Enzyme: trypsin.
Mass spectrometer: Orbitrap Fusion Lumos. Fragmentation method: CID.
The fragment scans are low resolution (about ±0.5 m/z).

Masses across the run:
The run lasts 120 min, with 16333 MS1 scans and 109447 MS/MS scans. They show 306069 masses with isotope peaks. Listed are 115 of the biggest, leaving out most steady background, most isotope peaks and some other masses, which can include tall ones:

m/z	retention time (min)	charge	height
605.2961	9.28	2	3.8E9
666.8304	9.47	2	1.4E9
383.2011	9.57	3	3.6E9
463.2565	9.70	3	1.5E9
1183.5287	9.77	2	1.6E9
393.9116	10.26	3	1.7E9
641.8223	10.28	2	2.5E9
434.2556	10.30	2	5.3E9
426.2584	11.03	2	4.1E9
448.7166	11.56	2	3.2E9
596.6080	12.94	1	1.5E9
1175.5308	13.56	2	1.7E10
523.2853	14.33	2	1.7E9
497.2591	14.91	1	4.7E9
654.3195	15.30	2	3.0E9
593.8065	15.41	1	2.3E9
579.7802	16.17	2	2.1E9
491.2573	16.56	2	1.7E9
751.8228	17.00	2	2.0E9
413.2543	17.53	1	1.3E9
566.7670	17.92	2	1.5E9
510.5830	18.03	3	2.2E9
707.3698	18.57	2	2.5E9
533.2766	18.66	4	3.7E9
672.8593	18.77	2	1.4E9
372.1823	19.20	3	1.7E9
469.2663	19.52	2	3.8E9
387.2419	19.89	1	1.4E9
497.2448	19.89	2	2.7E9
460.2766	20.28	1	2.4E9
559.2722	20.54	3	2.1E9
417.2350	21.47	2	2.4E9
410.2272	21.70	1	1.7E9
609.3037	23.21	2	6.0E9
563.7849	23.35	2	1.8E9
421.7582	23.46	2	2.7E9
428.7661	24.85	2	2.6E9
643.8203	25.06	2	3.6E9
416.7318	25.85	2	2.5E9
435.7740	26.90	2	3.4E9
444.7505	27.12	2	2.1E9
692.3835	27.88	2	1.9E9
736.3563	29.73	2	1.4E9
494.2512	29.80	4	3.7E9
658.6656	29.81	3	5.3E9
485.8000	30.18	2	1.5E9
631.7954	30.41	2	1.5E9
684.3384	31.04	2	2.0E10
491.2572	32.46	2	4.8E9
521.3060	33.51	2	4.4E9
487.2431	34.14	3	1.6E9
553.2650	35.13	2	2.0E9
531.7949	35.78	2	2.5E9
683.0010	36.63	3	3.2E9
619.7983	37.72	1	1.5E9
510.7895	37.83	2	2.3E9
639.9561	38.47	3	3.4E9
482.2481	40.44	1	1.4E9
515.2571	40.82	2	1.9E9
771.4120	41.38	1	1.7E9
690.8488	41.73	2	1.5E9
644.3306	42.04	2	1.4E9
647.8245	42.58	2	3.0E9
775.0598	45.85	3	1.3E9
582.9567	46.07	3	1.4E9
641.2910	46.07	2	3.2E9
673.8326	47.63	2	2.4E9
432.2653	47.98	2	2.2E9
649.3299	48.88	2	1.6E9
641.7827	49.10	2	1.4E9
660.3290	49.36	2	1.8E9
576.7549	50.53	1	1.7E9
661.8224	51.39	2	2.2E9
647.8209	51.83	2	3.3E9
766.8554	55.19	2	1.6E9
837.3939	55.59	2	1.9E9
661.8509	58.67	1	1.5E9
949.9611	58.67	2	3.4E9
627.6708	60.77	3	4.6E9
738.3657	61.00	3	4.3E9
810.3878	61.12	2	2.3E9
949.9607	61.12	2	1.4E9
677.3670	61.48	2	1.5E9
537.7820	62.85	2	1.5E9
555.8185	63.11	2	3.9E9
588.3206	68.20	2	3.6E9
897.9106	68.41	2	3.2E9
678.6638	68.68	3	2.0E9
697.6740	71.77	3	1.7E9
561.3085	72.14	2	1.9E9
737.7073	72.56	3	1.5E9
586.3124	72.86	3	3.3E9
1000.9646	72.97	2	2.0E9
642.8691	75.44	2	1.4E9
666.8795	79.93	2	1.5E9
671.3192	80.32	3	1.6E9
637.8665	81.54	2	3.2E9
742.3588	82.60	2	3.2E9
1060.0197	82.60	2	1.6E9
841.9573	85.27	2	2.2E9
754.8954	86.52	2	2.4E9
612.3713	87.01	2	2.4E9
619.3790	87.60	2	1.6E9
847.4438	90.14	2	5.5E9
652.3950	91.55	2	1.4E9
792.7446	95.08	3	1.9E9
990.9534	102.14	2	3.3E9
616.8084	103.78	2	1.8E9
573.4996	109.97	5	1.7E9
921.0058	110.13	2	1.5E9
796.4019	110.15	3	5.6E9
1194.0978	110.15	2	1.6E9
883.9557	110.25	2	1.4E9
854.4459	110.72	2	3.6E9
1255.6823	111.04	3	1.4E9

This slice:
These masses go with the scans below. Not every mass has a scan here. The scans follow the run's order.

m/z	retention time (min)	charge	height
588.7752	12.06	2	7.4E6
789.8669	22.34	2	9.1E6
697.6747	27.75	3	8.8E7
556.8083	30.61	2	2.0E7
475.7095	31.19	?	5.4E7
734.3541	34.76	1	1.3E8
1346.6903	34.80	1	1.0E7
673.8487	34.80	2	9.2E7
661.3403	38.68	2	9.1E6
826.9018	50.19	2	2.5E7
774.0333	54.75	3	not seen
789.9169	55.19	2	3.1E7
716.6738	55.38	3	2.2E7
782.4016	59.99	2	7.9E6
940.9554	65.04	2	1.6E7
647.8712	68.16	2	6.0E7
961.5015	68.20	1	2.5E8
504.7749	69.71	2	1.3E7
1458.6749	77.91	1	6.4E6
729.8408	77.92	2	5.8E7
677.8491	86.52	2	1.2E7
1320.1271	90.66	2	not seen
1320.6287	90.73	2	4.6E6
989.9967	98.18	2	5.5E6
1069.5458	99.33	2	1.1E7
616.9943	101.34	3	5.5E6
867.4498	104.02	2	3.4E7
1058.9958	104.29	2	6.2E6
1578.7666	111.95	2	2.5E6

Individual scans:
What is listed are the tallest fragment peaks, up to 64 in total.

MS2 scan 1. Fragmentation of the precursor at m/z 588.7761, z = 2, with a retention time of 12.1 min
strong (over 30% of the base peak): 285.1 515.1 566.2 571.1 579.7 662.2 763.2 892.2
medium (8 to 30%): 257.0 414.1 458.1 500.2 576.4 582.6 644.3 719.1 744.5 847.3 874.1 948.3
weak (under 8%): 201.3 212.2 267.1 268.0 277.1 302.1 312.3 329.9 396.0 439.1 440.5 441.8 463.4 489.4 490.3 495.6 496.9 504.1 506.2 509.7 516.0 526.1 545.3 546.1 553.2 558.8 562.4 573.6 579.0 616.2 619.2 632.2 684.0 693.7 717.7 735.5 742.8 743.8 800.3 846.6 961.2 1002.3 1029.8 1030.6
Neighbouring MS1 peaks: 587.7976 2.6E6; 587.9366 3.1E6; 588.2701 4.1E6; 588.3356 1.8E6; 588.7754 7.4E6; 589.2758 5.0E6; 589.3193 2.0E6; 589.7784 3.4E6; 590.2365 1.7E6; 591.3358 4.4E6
Peak annotations:
458.1  y4
662.2  y6
763.2  y7
892.2  y8
285.1  b2
414.1  b3
719.1  b6
1002.3  b9
267.1  b2-H2O
396.0  b3-H2O
257.0  a2
515.1  y5 or b4
644.3  y6-H2O or b5-H2O
579.7  precursor-H2O++
Suggested sequence: FHETFGPGER [probable]

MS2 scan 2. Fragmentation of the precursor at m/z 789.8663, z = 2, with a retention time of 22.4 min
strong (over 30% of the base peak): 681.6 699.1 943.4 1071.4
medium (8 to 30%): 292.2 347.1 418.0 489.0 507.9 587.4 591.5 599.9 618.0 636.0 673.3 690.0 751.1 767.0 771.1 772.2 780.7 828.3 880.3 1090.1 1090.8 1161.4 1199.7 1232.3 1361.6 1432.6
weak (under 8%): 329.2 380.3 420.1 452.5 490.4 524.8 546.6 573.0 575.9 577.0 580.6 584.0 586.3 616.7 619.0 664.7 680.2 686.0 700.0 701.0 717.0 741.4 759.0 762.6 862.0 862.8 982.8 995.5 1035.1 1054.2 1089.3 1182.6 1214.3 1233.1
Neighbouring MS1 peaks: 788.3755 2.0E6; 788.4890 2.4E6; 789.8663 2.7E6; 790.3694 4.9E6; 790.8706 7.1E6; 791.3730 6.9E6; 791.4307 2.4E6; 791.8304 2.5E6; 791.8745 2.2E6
Peak annotations:
347.1  y3
418.0  y4
489.0  y5
699.1  y7
828.3  y8
943.4  y9
1071.4  y10
1199.7  y11
681.6  y12++
507.9  b4
636.0  b5
751.1  b6
880.3  b7
1090.1  b9
1161.4  b10
1232.3  b11
1361.6  b12
1432.6  b13
1054.2  y10-NH3
618.0  b5-H2O
1214.3  b11-H2O
780.7  precursor-H2O++
700.0  y7 M+1
1233.1  b11 M+1
Suggested sequence: SEYQQDEPLAAEAK [secure]

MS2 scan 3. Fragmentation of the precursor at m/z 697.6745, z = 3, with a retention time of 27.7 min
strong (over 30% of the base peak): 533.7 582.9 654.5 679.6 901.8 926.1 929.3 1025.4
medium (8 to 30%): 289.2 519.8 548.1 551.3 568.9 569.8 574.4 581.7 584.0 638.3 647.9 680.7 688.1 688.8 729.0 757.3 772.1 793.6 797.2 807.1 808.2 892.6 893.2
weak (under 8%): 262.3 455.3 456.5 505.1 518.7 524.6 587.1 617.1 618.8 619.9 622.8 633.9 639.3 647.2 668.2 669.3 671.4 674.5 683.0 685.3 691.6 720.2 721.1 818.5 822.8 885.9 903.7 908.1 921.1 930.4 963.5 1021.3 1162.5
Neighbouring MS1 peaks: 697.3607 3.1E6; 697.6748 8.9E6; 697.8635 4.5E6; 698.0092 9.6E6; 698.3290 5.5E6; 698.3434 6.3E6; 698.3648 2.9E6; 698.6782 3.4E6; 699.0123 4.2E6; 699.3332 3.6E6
Peak annotations:
289.2  y2
505.1  y4
797.2  y6
926.1  y7
1025.4  y8
1162.5  y9
581.7  y9++
818.5  y14++
654.5  y17+++
757.3  b7
929.3  b9
533.7  b10++
647.9  b12++
793.6  b14++
901.8  b16++
574.4  b11-H2O++
893.2  b16-H2O++ or b16-NH3++
930.4  b9 M+1
Suggested sequence: ERGITISTAHVEYETDNR [secure]

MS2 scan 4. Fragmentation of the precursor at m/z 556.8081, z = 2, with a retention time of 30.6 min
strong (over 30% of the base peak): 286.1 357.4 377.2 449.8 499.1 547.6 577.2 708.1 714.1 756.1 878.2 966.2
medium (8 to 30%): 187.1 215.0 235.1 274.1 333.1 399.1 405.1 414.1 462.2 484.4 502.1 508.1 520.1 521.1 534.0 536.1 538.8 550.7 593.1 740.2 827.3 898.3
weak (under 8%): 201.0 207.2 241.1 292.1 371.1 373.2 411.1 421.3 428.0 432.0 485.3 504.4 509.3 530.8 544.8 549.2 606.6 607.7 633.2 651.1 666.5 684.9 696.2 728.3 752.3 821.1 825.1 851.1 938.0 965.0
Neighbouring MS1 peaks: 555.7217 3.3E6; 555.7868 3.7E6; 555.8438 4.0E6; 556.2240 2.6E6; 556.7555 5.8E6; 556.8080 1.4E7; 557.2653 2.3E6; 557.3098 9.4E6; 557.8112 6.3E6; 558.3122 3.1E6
Peak annotations:
520.1  y4
577.2  y5
714.1  y6
827.3  y7
414.1  y7++
898.3  y8
449.8  y8++
499.1  y9++
215.0  b2
286.1  b3
399.1  b4
536.1  b5
593.1  b6
756.1  b7
966.2  b9
502.1  y4-H2O
696.2  y6-H2O
187.1  a2
371.1  a4
508.1  a5
728.3  a7
357.4  y3 or y6++
547.6  precursor-H2O++
521.1  y4 M+1
Suggested sequence: DVAIHGYPLK [secure]

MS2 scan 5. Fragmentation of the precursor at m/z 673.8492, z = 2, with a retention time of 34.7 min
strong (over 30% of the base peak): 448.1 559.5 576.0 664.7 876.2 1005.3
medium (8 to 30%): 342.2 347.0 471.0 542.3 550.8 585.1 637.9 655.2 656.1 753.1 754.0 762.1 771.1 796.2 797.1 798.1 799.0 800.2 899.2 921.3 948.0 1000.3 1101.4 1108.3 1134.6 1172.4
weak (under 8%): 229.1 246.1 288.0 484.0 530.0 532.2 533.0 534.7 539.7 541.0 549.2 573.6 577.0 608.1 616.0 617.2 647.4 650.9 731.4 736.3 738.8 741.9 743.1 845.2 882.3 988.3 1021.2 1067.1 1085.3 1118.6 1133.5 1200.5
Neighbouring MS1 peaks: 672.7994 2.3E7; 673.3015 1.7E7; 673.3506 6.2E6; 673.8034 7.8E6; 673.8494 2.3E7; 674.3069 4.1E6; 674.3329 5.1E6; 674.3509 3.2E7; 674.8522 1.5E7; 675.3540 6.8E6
Peak annotations:
347.0  y3
448.1  y4
576.0  y5
762.1  y7
876.2  y8
1005.3  y9
559.5  y10++
342.2  b3
471.0  b4
585.1  b5
771.1  b7
899.2  b8
1000.3  b9
1101.4  b10
1172.4  b11
988.3  y9-NH3
550.8  y10-H2O++
882.3  b8-NH3
664.7  precursor-H2O++
577.0  y5 M+1
Suggested sequence: DLIENSVQTTAR [secure]

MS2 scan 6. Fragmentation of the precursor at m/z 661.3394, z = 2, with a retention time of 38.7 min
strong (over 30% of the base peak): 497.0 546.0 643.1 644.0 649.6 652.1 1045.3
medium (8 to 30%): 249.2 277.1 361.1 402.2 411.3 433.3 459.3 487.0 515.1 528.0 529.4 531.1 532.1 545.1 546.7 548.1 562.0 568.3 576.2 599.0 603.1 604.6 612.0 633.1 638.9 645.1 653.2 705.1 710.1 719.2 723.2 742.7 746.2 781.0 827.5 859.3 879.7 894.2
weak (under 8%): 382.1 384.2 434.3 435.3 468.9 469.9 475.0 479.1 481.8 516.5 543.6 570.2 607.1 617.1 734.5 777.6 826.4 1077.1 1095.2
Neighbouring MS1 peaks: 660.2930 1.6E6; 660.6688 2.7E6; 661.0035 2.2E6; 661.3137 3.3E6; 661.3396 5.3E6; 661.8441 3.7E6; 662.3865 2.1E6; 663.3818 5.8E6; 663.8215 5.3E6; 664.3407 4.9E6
Peak annotations:
531.1  y5
746.2  y7
859.3  y8
1045.3  y10
576.2  b5
548.1  a5
652.1  precursor-H2O++
Suggested sequence: YLGELTNAGVER [uncertain]

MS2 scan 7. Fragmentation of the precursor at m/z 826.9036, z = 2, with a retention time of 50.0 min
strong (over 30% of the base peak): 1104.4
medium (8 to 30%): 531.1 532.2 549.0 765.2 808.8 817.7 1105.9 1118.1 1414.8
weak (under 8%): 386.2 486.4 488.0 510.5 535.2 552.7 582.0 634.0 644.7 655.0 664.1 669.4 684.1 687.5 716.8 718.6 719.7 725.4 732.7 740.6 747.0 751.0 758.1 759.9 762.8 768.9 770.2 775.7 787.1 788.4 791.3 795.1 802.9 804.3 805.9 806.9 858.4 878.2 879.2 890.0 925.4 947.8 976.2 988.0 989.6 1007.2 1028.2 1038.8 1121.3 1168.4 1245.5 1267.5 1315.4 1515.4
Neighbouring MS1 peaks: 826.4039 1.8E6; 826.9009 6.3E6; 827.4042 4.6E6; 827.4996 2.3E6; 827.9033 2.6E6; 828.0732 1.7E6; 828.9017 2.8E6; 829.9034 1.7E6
Peak annotations:
535.2  y4
664.1  y5
765.2  y6
878.2  y7
1007.2  y8
1104.4  y9
552.7  y9++
1267.5  y10
549.0  b5
1118.1  b10
531.1  b5-H2O
758.1  b7-NH3
817.7  precursor-H2O++
879.2  y7 M+1
Suggested sequence: LGNTYPEITQ(deam)MQTR [probable] or LGNTYPEITQMQ(deam)TR [outside chance]

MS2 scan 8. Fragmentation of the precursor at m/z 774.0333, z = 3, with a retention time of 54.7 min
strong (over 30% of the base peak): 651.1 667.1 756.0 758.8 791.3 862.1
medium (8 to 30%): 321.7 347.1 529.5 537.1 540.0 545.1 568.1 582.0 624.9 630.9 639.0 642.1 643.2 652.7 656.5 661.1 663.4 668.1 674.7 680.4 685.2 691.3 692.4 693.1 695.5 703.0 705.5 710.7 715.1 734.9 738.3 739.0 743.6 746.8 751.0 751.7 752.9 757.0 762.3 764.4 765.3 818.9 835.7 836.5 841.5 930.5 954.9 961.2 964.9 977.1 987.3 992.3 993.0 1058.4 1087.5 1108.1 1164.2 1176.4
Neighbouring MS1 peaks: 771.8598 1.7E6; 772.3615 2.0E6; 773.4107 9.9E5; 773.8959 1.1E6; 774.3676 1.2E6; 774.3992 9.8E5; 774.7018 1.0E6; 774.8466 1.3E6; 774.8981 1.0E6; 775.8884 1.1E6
Peak annotations:
529.5  y9++
705.5  y13++
667.1  b11++
Suggested sequence: C(nem)HTNTC(nem)PVGVATQDPELRK selected as M+1 [uncertain]

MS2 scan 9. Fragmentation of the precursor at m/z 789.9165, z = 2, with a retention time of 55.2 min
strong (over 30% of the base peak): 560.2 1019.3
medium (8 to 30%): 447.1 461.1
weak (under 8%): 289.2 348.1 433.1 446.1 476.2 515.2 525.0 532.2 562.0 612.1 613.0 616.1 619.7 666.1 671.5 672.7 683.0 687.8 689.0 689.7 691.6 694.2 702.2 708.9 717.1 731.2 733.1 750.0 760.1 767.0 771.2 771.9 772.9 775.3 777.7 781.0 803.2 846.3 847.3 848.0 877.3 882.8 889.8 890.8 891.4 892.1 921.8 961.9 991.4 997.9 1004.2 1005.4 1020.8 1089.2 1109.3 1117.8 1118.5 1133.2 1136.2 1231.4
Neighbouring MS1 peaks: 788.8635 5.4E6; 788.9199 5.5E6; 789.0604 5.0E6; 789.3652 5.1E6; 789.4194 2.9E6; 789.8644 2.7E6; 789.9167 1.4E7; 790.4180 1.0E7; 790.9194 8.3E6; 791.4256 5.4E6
Peak annotations:
702.2  y8
1019.3  y11
1118.5  y12
616.1  y13++
348.1  b3
461.1  b4
560.2  b5
877.3  b8
1005.4  b10
532.2  a5
Suggested sequence: AYILVPGYGAQGGQGK [secure]

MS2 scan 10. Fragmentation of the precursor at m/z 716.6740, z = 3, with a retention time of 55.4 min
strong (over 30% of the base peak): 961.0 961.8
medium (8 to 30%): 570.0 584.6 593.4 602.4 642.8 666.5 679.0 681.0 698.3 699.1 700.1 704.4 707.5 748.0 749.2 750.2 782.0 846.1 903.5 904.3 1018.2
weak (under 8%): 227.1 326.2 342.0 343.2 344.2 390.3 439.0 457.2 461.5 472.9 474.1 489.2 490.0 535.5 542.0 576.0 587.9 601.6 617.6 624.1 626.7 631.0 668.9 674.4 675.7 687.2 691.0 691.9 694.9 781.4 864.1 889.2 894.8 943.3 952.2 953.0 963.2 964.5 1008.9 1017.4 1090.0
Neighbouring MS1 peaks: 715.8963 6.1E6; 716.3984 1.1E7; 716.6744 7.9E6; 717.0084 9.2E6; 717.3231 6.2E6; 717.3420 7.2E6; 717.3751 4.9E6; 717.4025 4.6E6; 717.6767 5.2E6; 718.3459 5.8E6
Peak annotations:
474.1  y4
674.4  y6
593.4  y11++
642.8  y12++
782.0  y14++
904.3  y16++
961.8  y17++
1018.2  y18++
227.1  b2
749.2  b6
Suggested sequence: ILDDEYDVTTAHTAEEGLR [secure]

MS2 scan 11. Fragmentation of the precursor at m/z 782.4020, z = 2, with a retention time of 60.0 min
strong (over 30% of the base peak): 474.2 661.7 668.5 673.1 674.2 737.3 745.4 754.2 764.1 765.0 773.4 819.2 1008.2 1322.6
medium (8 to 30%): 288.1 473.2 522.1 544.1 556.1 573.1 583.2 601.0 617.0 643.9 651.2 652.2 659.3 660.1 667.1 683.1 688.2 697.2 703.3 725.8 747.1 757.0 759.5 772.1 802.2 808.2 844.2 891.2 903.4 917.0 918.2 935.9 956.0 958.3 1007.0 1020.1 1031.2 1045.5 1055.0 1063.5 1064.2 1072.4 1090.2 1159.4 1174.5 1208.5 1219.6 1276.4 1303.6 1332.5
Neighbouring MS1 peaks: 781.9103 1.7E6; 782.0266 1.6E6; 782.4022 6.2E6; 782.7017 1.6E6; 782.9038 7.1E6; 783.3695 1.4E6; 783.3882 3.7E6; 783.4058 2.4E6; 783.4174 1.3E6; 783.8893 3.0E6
Peak annotations:
473.2  y5
544.1  y6
673.1  y7
772.1  y8
903.4  y9
1031.2  y10
1159.4  y11
1322.6  y12
661.7  y12++
725.8  y13++
891.2  b7
1219.6  b11
1332.5  b12
773.4  precursor-H2O++
Suggested sequence: LQYQQMVEAGALGR [secure]

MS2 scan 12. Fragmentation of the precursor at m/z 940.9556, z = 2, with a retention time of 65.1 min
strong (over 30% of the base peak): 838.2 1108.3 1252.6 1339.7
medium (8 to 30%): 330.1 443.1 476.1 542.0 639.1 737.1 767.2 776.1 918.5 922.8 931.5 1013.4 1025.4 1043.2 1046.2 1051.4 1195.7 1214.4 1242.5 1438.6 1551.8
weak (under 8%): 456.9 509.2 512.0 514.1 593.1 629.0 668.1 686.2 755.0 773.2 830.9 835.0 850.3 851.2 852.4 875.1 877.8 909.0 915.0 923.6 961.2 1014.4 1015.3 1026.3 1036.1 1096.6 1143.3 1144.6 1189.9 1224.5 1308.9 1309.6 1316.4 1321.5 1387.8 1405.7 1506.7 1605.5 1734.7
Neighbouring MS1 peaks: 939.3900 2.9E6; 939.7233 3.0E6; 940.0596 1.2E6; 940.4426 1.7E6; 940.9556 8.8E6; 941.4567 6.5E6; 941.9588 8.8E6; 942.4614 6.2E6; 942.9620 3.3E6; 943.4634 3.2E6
Peak annotations:
476.1  y4
639.1  y5
767.2  y6
838.2  y7
1051.4  y9
1108.3  y10
1195.7  y11
1252.6  y12
1339.7  y13
1438.6  y14
1551.8  y15
776.1  y15++
330.1  b2
443.1  b3
542.0  b4
686.2  b6
773.2  b7
1043.2  b10
1242.5  b12
1405.7  b13
1506.7  b14
1605.5  b15
1734.7  b16
1321.5  y13-H2O
668.1  b6-H2O
755.0  b7-H2O
1025.4  b10-H2O
1224.5  b12-H2O
514.1  a4
1015.3  a10
1214.4  a12
931.5  precursor-H2O++
Suggested sequence: TC(nem)LVSGSGNVAQYTVEK [secure]

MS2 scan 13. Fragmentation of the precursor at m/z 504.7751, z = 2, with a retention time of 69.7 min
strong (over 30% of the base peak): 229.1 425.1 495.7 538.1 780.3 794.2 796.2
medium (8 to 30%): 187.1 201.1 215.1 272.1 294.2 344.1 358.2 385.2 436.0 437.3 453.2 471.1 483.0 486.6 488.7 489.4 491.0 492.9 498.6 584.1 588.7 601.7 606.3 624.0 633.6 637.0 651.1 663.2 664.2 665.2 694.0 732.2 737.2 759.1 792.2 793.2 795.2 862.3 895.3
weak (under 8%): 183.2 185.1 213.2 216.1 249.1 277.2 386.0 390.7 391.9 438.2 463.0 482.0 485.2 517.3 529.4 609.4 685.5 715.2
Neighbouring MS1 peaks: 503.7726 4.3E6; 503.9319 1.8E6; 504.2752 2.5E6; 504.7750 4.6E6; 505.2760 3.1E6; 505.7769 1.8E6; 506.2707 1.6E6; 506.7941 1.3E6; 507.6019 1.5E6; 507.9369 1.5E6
Peak annotations:
294.2  y2
425.1  y3
538.1  y4
651.1  y5
780.3  y6
390.7  y6++
895.3  y7
229.1  b2
471.1  b4
584.1  b5
715.2  b6
862.3  b7
453.2  b4-H2O
495.7  precursor-H2O++
Suggested sequence: LDEIIMFK [secure]

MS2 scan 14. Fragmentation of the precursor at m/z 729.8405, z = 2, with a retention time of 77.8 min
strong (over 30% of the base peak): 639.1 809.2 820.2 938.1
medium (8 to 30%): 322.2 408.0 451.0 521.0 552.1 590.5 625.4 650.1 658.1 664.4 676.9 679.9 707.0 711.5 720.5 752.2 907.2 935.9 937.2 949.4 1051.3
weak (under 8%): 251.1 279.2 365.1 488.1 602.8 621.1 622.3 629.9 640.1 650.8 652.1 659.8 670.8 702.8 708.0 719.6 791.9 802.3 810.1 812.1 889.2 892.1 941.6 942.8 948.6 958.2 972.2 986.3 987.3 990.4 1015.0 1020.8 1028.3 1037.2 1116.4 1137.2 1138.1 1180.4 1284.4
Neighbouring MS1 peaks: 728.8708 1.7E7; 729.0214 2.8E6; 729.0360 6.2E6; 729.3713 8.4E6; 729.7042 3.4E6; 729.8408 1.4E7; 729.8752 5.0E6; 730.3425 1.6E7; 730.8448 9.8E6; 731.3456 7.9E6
Peak annotations:
451.0  y3
552.1  y4
639.1  y5
752.2  y6
809.2  y7
938.1  y8
1051.3  y9
1180.4  y10
590.5  y10++
408.0  b3
521.0  b4
650.1  b5
707.0  b6
820.2  b7
907.2  b8
1137.2  b10
1284.4  b11
621.1  y5-H2O
802.3  b7-H2O
889.2  b8-H2O
720.5  precursor-H2O++
640.1  y5 M+1
708.0  b6 M+1
810.1  y7 M+1
1138.1  b10 M+1
Suggested sequence: DYELEGISTEFR [secure]

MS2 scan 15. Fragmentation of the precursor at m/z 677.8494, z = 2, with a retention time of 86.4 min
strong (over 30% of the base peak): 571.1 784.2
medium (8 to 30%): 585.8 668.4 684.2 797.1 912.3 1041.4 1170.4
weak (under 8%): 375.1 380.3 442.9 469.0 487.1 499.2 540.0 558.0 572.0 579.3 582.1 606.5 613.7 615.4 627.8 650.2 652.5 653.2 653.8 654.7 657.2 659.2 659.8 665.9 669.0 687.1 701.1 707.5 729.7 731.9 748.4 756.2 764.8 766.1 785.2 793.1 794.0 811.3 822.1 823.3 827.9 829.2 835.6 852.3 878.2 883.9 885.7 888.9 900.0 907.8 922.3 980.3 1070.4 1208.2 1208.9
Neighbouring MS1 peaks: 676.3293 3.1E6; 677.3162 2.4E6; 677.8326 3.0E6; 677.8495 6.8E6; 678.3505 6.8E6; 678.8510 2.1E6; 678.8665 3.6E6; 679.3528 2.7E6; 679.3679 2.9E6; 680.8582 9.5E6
Peak annotations:
375.1  y2
571.1  y4
684.2  y5
797.1  y6
912.3  y7
1041.4  y8
1170.4  y9
585.8  y9++
558.0  b5
784.2  b7
980.3  b9
653.2  b6-H2O
668.4  precursor-H2O++
572.0  y4 M+1
785.2  b7 M+1
Suggested sequence: AIEEDLLPVC(nem)K [secure]

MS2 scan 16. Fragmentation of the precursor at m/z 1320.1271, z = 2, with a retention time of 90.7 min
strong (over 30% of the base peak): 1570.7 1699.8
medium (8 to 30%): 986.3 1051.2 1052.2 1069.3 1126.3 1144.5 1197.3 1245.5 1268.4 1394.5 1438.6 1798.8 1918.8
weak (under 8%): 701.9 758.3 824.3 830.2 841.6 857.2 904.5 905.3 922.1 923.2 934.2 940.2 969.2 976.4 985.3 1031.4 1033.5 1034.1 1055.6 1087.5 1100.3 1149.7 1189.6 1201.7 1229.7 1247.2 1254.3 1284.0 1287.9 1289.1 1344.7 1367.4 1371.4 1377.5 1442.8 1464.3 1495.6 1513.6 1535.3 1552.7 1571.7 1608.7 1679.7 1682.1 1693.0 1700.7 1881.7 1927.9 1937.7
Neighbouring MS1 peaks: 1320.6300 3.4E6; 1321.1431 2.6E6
Peak annotations:
758.3  y6
986.3  y8
1087.5  y9
1144.5  y10
1245.5  y11
1344.7  y12
1570.7  y14
1699.8  y15
1798.8  y16
1927.9  y17
1189.6  y21++
940.2  b8
1069.3  b9
1394.5  b12
1495.6  b13
1881.7  b17
824.3  b7-NH3
1051.2  b9-H2O
1377.5  b12-NH3
1571.7  y14 M+1
1700.7  y15 M+1
Suggested sequence: FNGTEYEVEPEVTGTEVNQDLLR [secure]

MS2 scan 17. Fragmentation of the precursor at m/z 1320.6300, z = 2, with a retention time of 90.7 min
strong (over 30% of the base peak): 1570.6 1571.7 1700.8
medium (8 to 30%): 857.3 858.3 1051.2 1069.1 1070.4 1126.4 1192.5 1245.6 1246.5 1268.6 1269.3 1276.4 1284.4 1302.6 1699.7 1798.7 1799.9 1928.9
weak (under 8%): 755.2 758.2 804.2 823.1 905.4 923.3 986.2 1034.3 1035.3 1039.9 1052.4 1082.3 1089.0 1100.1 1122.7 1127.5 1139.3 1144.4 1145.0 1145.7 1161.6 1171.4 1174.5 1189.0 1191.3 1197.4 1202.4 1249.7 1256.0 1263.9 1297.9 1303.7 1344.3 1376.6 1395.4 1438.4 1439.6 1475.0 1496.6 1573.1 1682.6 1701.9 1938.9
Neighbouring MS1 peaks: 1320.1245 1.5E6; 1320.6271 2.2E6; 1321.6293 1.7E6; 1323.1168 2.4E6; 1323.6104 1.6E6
Peak annotations:
758.2  y6
857.3  y7
1144.4  y10
1245.6  y11
1570.6  y14
1699.7  y15
1798.7  y16
1246.5  y22++
1070.4  y9-NH3
1126.4  y10-H2O
823.1  b7-H2O
923.3  b8-NH3
1051.2  b9-H2O
1376.6  b12-H2O
Suggested sequence: FNGTEYEVEPEVTGTEVNQDLLR selected as M+1 [secure]

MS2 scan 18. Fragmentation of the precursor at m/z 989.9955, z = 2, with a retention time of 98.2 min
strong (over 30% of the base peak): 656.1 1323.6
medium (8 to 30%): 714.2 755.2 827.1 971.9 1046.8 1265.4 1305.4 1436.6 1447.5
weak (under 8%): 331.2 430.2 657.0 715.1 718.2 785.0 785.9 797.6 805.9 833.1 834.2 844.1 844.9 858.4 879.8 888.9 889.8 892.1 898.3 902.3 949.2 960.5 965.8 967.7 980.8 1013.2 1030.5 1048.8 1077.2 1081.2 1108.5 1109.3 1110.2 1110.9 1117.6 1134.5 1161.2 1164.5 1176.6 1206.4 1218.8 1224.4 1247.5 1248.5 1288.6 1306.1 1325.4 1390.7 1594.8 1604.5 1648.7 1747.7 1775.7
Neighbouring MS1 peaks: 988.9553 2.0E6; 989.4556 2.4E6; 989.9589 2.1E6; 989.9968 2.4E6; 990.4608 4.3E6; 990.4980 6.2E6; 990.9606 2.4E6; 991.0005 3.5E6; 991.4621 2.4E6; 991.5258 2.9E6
Peak annotations:
331.2  y3
430.2  y4
656.1  y6
755.2  y7
902.3  y8
1030.5  y9
1117.6  y10
1447.5  y14
1594.8  y15
949.2  b10
1077.2  b11
1224.4  b12
1323.6  b13
1747.7  b17
844.1  b9-H2O
1206.4  b12-H2O
1305.4  b13-H2O
657.0  y6 M+1
Suggested sequence: EIAAFGGDTSQFVPEVVGR [secure]

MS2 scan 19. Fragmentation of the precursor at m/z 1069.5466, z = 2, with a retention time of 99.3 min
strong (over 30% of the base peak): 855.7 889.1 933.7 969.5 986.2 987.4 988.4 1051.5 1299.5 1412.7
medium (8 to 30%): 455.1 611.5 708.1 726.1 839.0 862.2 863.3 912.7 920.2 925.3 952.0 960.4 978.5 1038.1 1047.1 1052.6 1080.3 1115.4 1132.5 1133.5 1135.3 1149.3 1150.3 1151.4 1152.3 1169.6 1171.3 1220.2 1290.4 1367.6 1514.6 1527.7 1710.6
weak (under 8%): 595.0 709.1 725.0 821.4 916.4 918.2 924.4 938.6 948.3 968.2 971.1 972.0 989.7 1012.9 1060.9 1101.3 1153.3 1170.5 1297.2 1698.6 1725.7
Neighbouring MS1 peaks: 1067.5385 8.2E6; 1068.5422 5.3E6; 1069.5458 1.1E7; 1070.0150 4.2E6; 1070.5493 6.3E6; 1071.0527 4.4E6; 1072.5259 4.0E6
Peak annotations:
889.1  y7
988.4  y8
1101.3  y9
1299.5  y11
1412.7  y12
1527.7  y13
1698.6  y15
933.7  y17++
969.5  y18++
1012.9  y19++
839.0  b9
595.0  y5-NH3
971.1  y8-NH3
960.4  y18-H2O++
918.2  b10-H2O
1132.5  b12-H2O
708.1  b8-H2O or y6-H2O
726.1  y6 or b8
Suggested sequence: ISAPAGNDLPTIVYNVNHDK [secure]

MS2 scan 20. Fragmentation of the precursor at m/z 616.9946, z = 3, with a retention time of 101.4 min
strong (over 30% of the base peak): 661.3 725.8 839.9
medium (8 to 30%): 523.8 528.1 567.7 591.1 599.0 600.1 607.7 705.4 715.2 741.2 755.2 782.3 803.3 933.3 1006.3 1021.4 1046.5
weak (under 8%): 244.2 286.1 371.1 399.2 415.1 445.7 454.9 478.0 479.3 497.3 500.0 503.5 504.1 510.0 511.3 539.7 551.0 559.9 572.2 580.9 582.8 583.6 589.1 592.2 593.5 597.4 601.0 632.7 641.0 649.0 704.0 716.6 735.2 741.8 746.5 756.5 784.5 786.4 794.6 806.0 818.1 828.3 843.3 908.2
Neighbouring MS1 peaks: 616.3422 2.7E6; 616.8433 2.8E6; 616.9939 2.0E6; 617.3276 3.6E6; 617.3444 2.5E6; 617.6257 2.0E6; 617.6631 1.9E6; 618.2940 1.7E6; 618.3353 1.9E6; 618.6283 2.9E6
Peak annotations:
715.2  y6
828.3  y7
539.7  y9++
661.3  y12++
725.8  y13++
782.3  y14++
839.9  y15++
286.1  b3
399.2  b4
528.1  b5
908.2  b9
1021.4  b10
567.7  b11++
803.3  b15++
Suggested sequence: GIDIEGVSHIINDEIPK [secure]

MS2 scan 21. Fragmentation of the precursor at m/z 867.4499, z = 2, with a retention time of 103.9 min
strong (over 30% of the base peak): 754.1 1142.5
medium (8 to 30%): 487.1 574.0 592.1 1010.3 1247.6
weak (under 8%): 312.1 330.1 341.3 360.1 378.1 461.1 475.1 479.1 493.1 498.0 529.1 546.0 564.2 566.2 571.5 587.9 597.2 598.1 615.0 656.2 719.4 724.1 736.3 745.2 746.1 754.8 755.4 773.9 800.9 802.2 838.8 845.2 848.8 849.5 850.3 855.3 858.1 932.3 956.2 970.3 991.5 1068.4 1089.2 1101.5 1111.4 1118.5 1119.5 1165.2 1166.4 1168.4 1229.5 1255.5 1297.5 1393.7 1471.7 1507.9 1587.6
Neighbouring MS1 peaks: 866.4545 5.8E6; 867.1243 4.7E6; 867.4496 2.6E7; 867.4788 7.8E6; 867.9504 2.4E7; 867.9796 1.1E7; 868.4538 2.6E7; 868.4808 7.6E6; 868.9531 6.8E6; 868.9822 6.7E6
Peak annotations:
487.1  y4
615.0  y5
746.1  y6
845.2  y7
932.3  y8
1142.5  y10
1255.5  y11
378.1  b3
479.1  b4
592.1  b5
802.2  b7
1247.6  b11
1587.6  b14
461.1  b4-H2O
574.0  b5-H2O
970.3  b9-H2O
1101.5  b10-H2O
1229.5  b11-H2O
564.2  a5
Suggested sequence: YVDTLPLSVMQPGWK [secure]

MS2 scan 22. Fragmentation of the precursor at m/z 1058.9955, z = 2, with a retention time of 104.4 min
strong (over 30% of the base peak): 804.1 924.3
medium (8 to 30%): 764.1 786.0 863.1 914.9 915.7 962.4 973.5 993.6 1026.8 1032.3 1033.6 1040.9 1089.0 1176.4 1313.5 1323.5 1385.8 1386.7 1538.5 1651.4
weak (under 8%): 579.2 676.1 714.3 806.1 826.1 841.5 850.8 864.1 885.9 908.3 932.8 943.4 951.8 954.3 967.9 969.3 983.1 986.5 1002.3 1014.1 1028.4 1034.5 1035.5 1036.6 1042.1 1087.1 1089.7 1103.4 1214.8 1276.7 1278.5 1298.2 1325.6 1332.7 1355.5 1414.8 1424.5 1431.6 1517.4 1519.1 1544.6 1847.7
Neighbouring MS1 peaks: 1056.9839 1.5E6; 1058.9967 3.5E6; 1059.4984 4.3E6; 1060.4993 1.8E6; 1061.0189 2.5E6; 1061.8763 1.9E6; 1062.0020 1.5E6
Peak annotations:
804.1  y8
1032.3  y9
1176.4  y11
1323.5  y12
1424.5  y13
1538.5  y14
1651.4  y15
1847.7  y17
1028.4  b10
1313.5  b12
993.6  y19-H2O++
924.3  y17++ or b9-NH3
Suggested sequence: LGVPVLNTFSGC(nem)PGADDDSK [secure]

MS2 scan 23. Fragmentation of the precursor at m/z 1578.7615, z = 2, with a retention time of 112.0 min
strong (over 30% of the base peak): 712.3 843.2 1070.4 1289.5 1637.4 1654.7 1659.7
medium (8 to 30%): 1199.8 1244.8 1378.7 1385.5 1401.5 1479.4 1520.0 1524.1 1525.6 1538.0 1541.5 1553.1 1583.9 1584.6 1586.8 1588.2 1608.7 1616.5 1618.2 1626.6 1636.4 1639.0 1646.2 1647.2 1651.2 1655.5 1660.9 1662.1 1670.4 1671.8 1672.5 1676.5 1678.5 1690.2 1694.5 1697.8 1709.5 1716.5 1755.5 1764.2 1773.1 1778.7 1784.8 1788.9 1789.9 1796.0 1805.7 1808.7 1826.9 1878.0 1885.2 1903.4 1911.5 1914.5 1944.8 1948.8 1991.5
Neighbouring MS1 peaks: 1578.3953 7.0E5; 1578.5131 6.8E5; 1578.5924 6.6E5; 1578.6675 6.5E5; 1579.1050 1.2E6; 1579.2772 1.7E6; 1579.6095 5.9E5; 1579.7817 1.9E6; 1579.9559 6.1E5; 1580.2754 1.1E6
Peak annotations:
843.2  y7
1070.4  y9
1199.8  y10
1401.5  y12
1778.7  y15
1878.0  y16
1378.7  b13
1525.6  b14
1654.7  b15
1826.9  b17
1808.7  b17-H2O
712.3  y6 or b7
1655.5  b15 M+1
Suggested sequence: (pyro)-QIEEATGNNPLEVFETAMENIMPVLEVR [probable]

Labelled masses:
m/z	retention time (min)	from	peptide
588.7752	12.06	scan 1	FHETFGPGER
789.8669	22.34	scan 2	SEYQQDEPLAAEAK
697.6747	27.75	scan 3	ERGITISTAHVEYETDNR
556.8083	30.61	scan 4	DVAIHGYPLK
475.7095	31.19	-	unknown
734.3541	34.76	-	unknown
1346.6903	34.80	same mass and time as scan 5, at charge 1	DLIENSVQTTAR
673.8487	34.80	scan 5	DLIENSVQTTAR
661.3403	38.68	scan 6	YLGELTNAGVER (only a guess)
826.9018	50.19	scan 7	LGNTYPEITQ(deam)MQTR (site uncertain)
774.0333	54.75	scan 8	C(nem)HTNTC(nem)PVGVATQDPELRK selected as M+1 (uncertain)
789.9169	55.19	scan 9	AYILVPGYGAQGGQGK
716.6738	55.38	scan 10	ILDDEYDVTTAHTAEEGLR
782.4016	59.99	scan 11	LQYQQMVEAGALGR
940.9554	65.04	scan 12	TC(nem)LVSGSGNVAQYTVEK
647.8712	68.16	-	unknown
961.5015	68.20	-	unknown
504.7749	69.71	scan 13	LDEIIMFK
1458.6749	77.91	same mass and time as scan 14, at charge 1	DYELEGISTEFR
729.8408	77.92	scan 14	DYELEGISTEFR
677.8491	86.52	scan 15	AIEEDLLPVC(nem)K
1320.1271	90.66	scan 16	FNGTEYEVEPEVTGTEVNQDLLR
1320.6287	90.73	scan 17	FNGTEYEVEPEVTGTEVNQDLLR selected as M+1
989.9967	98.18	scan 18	EIAAFGGDTSQFVPEVVGR
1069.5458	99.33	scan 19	ISAPAGNDLPTIVYNVNHDK
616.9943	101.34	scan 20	GIDIEGVSHIINDEIPK
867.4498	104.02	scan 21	YVDTLPLSVMQPGWK
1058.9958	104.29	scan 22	LGVPVLNTFSGC(nem)PGADDDSK
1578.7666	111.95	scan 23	(pyro)-QIEEATGNNPLEVFETAMENIMPVLEVR